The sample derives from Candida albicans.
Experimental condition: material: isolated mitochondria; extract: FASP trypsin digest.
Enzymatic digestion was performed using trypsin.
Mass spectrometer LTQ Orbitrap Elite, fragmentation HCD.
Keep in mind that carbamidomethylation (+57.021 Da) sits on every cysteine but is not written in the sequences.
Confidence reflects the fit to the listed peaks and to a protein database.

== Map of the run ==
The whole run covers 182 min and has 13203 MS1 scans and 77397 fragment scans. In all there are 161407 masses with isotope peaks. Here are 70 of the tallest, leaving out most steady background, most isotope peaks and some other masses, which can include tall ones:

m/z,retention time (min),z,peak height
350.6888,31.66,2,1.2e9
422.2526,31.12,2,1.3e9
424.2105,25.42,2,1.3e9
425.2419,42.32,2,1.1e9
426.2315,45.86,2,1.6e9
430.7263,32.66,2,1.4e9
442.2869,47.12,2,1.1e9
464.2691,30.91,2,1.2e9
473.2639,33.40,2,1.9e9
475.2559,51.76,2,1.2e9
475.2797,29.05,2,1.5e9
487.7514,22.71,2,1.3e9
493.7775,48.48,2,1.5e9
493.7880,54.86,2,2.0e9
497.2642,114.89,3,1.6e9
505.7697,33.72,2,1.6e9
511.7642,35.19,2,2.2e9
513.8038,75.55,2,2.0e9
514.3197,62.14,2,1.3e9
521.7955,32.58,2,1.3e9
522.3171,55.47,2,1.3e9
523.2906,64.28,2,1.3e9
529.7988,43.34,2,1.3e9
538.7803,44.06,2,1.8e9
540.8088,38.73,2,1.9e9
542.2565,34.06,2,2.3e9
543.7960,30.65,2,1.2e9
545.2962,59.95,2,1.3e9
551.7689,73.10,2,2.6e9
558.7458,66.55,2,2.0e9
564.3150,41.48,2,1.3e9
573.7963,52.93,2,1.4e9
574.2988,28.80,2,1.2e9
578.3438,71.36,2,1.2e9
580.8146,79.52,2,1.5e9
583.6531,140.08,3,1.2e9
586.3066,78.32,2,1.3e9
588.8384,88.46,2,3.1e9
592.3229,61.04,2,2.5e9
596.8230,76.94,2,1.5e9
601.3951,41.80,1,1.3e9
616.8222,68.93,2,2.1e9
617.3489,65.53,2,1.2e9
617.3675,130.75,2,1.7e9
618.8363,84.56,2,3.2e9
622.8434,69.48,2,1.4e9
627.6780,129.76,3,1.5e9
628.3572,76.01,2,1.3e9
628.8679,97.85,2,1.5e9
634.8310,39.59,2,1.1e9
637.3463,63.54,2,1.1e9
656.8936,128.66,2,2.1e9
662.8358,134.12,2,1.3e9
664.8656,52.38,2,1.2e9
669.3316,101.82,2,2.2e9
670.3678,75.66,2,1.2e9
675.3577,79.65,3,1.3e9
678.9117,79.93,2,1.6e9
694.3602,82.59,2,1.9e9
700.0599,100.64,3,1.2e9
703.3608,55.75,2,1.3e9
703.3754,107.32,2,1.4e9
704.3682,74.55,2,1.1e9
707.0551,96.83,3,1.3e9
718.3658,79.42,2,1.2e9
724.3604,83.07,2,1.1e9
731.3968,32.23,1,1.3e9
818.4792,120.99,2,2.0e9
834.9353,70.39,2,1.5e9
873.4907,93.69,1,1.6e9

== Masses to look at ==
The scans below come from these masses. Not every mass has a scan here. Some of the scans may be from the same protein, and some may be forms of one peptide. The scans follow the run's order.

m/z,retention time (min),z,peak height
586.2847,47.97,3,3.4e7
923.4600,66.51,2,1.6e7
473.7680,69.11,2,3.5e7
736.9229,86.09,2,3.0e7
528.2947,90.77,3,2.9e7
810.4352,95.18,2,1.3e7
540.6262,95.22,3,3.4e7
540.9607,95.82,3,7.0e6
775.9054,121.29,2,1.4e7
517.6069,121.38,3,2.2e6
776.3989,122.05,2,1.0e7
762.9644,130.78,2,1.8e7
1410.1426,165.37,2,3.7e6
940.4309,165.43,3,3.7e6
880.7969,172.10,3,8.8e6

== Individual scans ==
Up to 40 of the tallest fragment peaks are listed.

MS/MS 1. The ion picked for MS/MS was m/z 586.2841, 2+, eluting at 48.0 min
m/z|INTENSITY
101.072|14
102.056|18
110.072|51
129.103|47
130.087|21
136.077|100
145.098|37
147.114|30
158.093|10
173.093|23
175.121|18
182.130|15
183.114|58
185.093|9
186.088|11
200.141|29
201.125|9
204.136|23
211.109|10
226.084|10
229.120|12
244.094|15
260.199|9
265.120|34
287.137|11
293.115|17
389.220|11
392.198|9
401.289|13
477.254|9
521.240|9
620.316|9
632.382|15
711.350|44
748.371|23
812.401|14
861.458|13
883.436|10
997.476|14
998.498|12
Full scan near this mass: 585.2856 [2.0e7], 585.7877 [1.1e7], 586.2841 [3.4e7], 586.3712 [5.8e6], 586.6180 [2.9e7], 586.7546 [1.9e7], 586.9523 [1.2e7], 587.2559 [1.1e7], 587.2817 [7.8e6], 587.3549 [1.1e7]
Fragment ions:
E immonium: 102.056
Y immonium: 136.077
a2+: 145.098
y1-NH3+: 158.093
b2+: 173.093
y1+: 175.121
b3+: 287.137
y5+: 711.350
y6+: 812.401
y7+: 883.436
y8+: 997.476
Proposed peptides:
- TANATPEYFR with an M+2 precursor: 90%
From: Protein transport protein SEC24 (SEC24, Q5AQ76)

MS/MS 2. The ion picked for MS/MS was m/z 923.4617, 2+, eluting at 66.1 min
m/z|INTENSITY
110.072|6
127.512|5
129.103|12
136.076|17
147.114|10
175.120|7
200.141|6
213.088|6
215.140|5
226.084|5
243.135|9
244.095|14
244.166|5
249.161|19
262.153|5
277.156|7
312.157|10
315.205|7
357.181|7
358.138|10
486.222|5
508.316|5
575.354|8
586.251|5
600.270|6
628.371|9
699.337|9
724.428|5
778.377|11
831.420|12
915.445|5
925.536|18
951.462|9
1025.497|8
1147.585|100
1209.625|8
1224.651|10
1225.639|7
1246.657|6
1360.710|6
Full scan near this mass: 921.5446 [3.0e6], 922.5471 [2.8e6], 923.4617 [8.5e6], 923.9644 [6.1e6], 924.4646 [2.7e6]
Fragment ions:
y1+: 175.120
a2+: 215.140
internal EN-H2O: 226.084
b2+: 243.135
internal EN: 244.095
y2+: 262.153
b3+: 357.181
internal NEN: 358.138
b4+: 486.222
y5+: 575.354
b5+: 600.270
b6+: 699.337
b7-H2O+: 778.377
y8+: 951.462
y10+: 1147.585
y11+: 1246.657
y12+: 1360.710
Proposed peptides:
- IENENVPVTCDTVISR: 99%
From: Protein transport protein SEC24 (SEC24, Q5AQ76)

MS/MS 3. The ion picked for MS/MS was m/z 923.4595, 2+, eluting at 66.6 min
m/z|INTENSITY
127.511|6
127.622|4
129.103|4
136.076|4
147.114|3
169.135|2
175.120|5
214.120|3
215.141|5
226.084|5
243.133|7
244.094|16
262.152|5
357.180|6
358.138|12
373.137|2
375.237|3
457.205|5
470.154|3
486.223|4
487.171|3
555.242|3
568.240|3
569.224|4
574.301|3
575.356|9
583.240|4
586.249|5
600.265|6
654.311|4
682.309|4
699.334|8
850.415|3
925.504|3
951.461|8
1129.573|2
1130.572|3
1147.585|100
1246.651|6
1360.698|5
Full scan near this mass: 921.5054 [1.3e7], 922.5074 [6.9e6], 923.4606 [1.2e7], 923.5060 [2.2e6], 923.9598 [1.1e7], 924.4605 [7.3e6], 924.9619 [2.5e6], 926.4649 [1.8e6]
The same precursor as scan 2. The peaks in common include that scan's b6+, y1+, y2+, y5+, y8+, y10+, y11+ and y12+.
Fragment ions:
y1+: 175.120
internal NV: 214.120
a2+: 215.141
internal EN-H2O: 226.084
b2+: 243.133
internal EN: 244.094
y2+: 262.152
b3+: 357.180
internal NEN: 358.138
internal ENE: 373.137
y3+: 375.237
internal NENV: 457.205
b4+: 486.223
y10++: 574.301
y5+: 575.356
b5-NH3+: 583.240
b5+: 600.265
b6-NH3+: 682.309
b6+: 699.334
y7+: 850.415
y8+: 951.461
y10-H2O+: 1129.573
y10-H2O+ isotope: 1130.572
y10+: 1147.585
y11+: 1246.651
y12+: 1360.698
Proposed peptides:
- IENENVPVTCDTVISR: 99%
From: Protein transport protein SEC24 (SEC24, Q5AQ76)

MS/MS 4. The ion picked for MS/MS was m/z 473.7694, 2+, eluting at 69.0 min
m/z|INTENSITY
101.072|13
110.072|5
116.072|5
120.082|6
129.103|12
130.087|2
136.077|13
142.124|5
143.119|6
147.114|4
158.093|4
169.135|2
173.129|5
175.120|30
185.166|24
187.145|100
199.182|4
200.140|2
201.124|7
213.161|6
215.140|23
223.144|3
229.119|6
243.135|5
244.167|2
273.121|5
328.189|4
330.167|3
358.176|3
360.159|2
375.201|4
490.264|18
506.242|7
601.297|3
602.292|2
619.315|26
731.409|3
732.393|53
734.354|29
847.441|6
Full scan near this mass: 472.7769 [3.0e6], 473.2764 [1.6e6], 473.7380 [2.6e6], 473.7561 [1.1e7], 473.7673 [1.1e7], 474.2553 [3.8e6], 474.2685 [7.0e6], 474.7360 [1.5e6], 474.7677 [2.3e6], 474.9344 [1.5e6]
Fragment ions:
y1-NH3+: 158.093
internal SL-CO: 173.129
y1+: 175.120
a2+: 187.145
internal SL: 201.124
b2+: 215.140
internal LD: 229.119
internal LE: 243.135
y2-NH3+: 273.121
internal LES: 330.167
y4+: 490.264
y5-H2O+: 601.297
y6+: 732.393
Proposed peptides:
- TILESLDR: 90%
From: Protein transport protein SEC24 (SEC24, Q5AQ76)
Probably co-isolated: VLDLMAER, charge 2, m/z 473.76; its peaks: b2+ 213.161, b3+ 328.189, y3+ 375.201, y4+ 506.242, y6+ 734.354, y7+ 847.441

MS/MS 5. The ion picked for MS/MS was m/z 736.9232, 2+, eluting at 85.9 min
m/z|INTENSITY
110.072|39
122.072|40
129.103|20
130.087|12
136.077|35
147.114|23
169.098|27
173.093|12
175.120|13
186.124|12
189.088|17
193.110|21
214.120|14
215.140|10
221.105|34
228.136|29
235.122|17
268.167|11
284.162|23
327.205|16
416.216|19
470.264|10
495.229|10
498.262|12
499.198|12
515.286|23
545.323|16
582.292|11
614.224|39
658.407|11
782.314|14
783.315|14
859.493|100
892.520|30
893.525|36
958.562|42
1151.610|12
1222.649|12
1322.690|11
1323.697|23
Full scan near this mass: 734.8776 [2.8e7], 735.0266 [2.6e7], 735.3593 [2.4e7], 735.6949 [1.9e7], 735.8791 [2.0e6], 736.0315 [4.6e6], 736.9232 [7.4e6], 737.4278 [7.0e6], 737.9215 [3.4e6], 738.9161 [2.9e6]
Fragment ions:
y1-H2O+: 129.103
y1-NH3+: 130.087
y1+: 147.114
b2+: 189.088
b3-H2O+: 284.162
internal LNV: 327.205
b4+: 416.216
b5-NH3+: 498.262
b5+: 515.286
y8+: 859.493
y9+: 958.562
Proposed peptides:
- STLNVVPTNSSLLK: 90%
From: Protein transport protein SEC24 (SEC24, Q5AQ76)

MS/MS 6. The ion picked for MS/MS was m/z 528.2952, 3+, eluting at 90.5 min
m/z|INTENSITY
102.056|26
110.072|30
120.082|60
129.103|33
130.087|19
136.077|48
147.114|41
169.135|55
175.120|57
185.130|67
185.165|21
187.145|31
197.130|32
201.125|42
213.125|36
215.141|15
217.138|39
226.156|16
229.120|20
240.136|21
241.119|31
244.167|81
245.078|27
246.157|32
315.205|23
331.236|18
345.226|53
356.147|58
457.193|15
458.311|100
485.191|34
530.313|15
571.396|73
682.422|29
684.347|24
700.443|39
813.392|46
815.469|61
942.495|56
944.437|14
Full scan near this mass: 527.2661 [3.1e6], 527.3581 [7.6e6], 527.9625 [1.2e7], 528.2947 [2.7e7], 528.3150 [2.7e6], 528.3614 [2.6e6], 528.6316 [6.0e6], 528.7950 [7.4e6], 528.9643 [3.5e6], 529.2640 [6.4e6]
Fragment ions:
E immonium: 102.056
H immonium: 110.072
F immonium: 120.082
y1-H2O+: 129.103
y1-NH3+: 130.087
y1+: 147.114
a2+: 201.125
y2-H2O+: 226.156
b2+: 229.120
y2+: 244.167
y3+: 315.205
Proposed peptides:
- VELNHSVVEFIAPK with an M+1 precursor: 60%
From: Protein transport protein SEC24 (SEC24, Q5AQ76), if the peptide is right

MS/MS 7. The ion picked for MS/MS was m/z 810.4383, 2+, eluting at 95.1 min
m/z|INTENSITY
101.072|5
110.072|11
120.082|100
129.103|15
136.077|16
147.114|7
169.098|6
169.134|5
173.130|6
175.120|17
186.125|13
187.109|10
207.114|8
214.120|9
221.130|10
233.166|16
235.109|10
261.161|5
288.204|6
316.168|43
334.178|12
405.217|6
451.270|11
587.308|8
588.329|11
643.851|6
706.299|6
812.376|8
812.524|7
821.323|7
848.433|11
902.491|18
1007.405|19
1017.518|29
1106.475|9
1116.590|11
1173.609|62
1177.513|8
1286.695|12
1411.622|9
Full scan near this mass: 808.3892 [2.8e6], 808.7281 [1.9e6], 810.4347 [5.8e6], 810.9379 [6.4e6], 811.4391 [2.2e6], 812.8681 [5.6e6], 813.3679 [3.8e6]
Fragment ions:
H immonium: 110.072
F immonium: 120.082
Y immonium: 136.077
b2-H2O+: 169.098
y1+: 175.120
b2+: 187.109
internal SF-CO: 207.114
internal FI-CO: 233.166
internal SF: 235.109
internal FI: 261.161
y2+: 288.204
b3-H2O+: 316.168
b3+: 334.178
internal SFIG: 405.217
y3+: 451.270
y10++: 587.308
y4+: 588.329
y11++: 643.851
y7+: 902.491
y8+: 1017.518
y9+: 1116.590
y10+: 1173.609
y11+: 1286.695
Proposed peptides:
- VSFIGVDSNLHYIR: 99%
From: Protein transport protein SEC24 (SEC24, Q5AQ76)

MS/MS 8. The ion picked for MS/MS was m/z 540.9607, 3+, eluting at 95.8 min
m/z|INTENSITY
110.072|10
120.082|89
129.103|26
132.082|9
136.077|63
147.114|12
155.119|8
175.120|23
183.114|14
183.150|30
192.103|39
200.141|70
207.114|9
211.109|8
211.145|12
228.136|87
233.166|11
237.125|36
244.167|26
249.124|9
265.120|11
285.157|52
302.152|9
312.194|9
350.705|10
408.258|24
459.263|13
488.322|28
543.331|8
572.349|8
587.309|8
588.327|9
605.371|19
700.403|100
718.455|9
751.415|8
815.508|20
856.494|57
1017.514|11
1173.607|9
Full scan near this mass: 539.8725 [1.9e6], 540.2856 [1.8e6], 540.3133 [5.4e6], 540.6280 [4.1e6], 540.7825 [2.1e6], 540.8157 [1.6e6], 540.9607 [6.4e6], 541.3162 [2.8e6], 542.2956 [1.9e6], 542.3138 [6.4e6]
Fragment ions:
H immonium: 110.072
F immonium: 120.082
Y immonium: 136.077
y1+: 175.120
y10++: 587.309
y4+: 588.327
y8+: 1017.514
y10+: 1173.607
Proposed peptides:
- VSFIGVDSNLHYIR with an M+1 precursor: 50%
From: Protein transport protein SEC24 (SEC24, Q5AQ76), if the peptide is right

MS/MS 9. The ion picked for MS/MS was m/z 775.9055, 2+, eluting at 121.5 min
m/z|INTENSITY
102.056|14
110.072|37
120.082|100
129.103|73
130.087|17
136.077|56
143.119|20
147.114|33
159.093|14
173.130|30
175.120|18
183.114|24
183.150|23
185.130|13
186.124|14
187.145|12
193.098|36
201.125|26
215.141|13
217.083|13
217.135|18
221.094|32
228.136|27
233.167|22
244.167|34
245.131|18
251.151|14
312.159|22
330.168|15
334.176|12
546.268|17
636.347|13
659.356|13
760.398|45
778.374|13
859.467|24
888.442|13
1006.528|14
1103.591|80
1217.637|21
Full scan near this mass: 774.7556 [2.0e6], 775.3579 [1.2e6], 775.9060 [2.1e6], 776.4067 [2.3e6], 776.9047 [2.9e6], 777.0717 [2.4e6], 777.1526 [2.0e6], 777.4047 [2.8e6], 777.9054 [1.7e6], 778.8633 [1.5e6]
Fragment ions:
E immonium: 102.056
F immonium: 120.082
Y immonium: 136.077
internal VT-CO: 173.130
y1+: 175.120
internal VT-H2O: 183.114
internal LA: 185.130
internal TL-CO: 187.145
a2+: 193.098
internal VT: 201.125
internal TL: 215.141
internal PF-CO: 217.135
b2+: 221.094
internal IN: 228.136
internal PF: 245.131
b3+: 334.176
y5+: 546.268
y6+: 659.356
y7+: 760.398
y8+: 859.467
y9+: 1006.528
y10+: 1103.591
y11+: 1217.637
Proposed peptides:
- GYINPFVTLAENGR: 99%
From: Protein transport protein SEC24 (SEC24, Q5AQ76)

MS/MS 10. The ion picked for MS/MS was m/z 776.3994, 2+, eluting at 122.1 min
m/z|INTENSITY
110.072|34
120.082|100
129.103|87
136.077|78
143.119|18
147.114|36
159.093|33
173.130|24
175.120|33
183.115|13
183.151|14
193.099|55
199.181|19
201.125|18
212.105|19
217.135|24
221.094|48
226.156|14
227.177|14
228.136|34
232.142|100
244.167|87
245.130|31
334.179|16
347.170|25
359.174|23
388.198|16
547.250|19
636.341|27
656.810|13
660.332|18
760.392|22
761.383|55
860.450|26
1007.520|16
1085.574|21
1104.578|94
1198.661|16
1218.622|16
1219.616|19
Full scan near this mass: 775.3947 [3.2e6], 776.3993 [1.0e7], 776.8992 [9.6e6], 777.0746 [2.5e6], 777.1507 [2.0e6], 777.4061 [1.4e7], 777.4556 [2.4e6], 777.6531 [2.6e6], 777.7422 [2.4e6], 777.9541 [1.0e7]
Against scan 9, the neutral mass is about 0.99 Da heavier. The peaks in common include scan 9's b2+, b3+ and y1+. Shifted by that mass: that scan's y5+ to 547.250, y6+ to 660.332, y7+ to 761.383, y8+ to 860.450, y9+ to 1007.520.
Fragment ions:
F immonium: 120.082
Y immonium: 136.077
internal VT-CO: 173.130
y1+: 175.120
internal VT-H2O: 183.115
a2+: 193.099
internal VT: 201.125
internal NP: 212.105
internal PF-CO: 217.135
b2+: 221.094
internal IN: 228.136
y2+: 232.142
internal PF: 245.130
b3+: 334.179
y3+: 347.170
internal NPF: 359.174
y5+: 547.250
y6+: 660.332
y7+: 761.383
y8+: 860.450
y9+: 1007.520
y10+: 1104.578
y11+: 1218.622
y11+ isotope: 1219.616
Proposed peptides:
- GYINPFVTLAEN[Deamidated]GR: 99%
From: Protein transport protein SEC24 (SEC24, Q5AQ76)

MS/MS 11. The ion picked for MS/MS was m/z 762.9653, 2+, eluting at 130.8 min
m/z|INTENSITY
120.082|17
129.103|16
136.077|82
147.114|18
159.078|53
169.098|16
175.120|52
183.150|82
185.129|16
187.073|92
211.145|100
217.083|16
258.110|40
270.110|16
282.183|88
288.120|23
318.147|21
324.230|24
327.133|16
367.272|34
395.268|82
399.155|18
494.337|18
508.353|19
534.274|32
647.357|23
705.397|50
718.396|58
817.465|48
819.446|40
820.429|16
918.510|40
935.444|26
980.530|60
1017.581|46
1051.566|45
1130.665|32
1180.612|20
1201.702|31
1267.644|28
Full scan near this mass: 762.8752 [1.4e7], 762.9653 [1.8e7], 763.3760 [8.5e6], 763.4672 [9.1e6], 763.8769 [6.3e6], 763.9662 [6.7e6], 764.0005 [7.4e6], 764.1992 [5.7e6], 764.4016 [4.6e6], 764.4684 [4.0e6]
Fragment ions:
y1-H2O+: 129.103
Y immonium: 136.077
y1+: 147.114
a2+: 183.150
internal LA: 185.129
b2+: 211.145
internal PLA: 282.183
b3+: 324.230
a4+: 367.272
b4+: 395.268
internal PLAIV: 494.337
b5+: 508.353
y6+: 705.397
y7+: 819.446
y8+: 918.510
y9+: 1017.581
y10+: 1130.665
y11+: 1201.702
Proposed peptides:
- LPLAIVVNPYNALK: 99%
From: Protein transport protein SEC24 (SEC24, Q5AQ76)
Probably co-isolated: DAASEAYVAILMDR, charge 2, m/z 762.88; its peaks: y1+ 175.120, b2+ 187.073, b3+ 258.110, y4+ 534.274, y5+ 647.357, y6+ 718.396, y7+ 817.465, y8+ 980.530, y9+ 1051.566, y10+ 1180.612, y11+ 1267.644

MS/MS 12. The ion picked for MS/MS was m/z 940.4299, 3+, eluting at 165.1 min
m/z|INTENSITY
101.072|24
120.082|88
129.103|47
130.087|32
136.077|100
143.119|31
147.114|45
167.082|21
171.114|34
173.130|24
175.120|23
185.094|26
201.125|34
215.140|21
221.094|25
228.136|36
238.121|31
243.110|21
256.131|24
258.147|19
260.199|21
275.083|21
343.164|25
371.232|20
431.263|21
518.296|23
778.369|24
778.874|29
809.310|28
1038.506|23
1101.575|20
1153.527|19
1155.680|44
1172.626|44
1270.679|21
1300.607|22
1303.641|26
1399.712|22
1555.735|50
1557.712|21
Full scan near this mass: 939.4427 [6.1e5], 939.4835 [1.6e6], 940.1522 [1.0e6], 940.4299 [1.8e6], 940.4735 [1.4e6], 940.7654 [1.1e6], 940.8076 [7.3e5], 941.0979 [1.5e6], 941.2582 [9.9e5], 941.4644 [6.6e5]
Fragment ions:
Q immonium: 101.072
F immonium: 120.082
y1-H2O+: 129.103
y1-NH3+: 130.087
Y immonium: 136.077
y1+: 147.114
internal PS-H2O: 167.082
internal IS-CO: 173.130
internal PS: 185.094
internal IS: 201.125
internal NL: 228.136
internal PSA-H2O: 238.121
internal PSA: 256.131
internal ISG: 258.147
b2+: 275.083
internal LND: 343.164
y4+: 431.263
y5+: 518.296
y14++: 778.369
y14++ isotope: 778.874
b6+: 809.310
y9+: 1038.506
y10+: 1153.527
y11+: 1300.607
y14+: 1555.735
Proposed peptides:
- CNFCNLLNDIPSAFDYDEISGQVK: 90%
From: Protein transport protein SEC24 (SEC24, Q5AQ76)

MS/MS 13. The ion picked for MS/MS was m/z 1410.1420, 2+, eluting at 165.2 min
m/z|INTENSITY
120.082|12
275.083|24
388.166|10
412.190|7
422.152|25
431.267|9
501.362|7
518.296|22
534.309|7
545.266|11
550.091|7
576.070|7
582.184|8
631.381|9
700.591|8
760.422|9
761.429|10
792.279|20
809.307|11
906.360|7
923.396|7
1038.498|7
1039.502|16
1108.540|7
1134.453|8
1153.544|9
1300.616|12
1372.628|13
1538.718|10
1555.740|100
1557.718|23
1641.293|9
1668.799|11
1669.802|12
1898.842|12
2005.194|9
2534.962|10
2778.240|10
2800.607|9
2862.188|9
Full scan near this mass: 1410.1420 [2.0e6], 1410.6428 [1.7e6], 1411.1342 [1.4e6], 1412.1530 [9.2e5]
Same neutral mass as scan 12, at another charge and at about the same time. Recurring here: scan 12's b2+, b6+, y4+, y5+, y10+, y11+ and y14+.
Fragment ions:
F immonium: 120.082
b2+: 275.083
internal CNL: 388.166
b3+: 422.152
y4+: 431.267
y5+: 518.296
b4+: 582.184
y6+: 631.381
y7+: 760.422
b6-NH3+: 792.279
b6+: 809.307
b9-NH3+: 1134.453
y10+: 1153.544
y11+: 1300.616
y14-NH3+: 1538.718
y14+: 1555.740
y15+: 1668.799
y15+ isotope: 1669.802
Proposed peptides:
- CNFCNLLNDIPSAFDYDEISGQVK: 99%
From: Protein transport protein SEC24 (SEC24, Q5AQ76)

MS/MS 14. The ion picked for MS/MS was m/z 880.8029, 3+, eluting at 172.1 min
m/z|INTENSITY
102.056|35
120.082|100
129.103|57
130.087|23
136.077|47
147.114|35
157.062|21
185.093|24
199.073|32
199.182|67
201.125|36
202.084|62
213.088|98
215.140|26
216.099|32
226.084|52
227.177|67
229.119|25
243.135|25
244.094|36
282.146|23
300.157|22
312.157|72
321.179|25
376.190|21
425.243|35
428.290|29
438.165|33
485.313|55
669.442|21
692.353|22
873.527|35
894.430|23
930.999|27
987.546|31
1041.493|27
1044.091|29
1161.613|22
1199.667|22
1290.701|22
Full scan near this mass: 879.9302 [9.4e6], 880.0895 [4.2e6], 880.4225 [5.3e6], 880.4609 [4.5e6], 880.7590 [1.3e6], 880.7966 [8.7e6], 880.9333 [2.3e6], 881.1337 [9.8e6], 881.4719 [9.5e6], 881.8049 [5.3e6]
Fragment ions:
E immonium: 102.056
F immonium: 120.082
y1-H2O+: 129.103
y1-NH3+: 130.087
Y immonium: 136.077
y1+: 147.114
a2+: 199.182
b2+: 227.177
internal LDF: 376.190
y4+: 428.290
y5+: 485.313
y7+: 669.442
y9+: 873.527
Proposed peptides:
- LLLDFPSYFENNANQGFALGPALK with an M+1 precursor: 75%
- LLLDFPSYFENN[Deamidated]ANQGFALGPALK: 5%
A deamidated peptide is hard to tell from a heavier isotope of the unmodified one.
From: Protein transport protein SEC24 (SEC24, Q5AQ76), if the peptide is right

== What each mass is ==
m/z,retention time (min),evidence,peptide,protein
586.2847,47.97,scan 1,TANATPEYFR with an M+2 precursor,SEC24
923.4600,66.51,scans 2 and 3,IENENVPVTCDTVISR,SEC24
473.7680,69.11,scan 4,TILESLDR,SEC24
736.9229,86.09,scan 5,STLNVVPTNSSLLK,SEC24
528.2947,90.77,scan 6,VELNHSVVEFIAPK with an M+1 precursor (uncertain),"SEC24, if the peptide is right"
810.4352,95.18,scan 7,VSFIGVDSNLHYIR,SEC24
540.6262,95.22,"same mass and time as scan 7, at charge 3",VSFIGVDSNLHYIR,SEC24
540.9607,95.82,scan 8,VSFIGVDSNLHYIR with an M+1 precursor (uncertain),"SEC24, if the peptide is right"
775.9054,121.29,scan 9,GYINPFVTLAENGR,SEC24
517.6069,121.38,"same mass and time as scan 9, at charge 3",GYINPFVTLAENGR,SEC24
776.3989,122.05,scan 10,GYINPFVTLAEN[Deamidated]GR,SEC24
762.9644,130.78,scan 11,LPLAIVVNPYNALK,SEC24
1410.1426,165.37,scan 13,CNFCNLLNDIPSAFDYDEISGQVK,SEC24
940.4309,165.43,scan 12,CNFCNLLNDIPSAFDYDEISGQVK,SEC24
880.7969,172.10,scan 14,LLLDFPSYFENNANQGFALGPALK with an M+1 precursor (uncertain),"SEC24, if the peptide is right"

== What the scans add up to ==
- Scans 1, 2, 3, 4, 5, 7, 9, 10, 11, 12 and 13: 8 peptides of Protein transport protein SEC24 (SEC24, Q5AQ76). These scans cover residues 174-197, 201-230, 236-249, 253-276, 329-336 and 346-359 of its 928 residues. Scans 6, 8 and 14 may belong here too.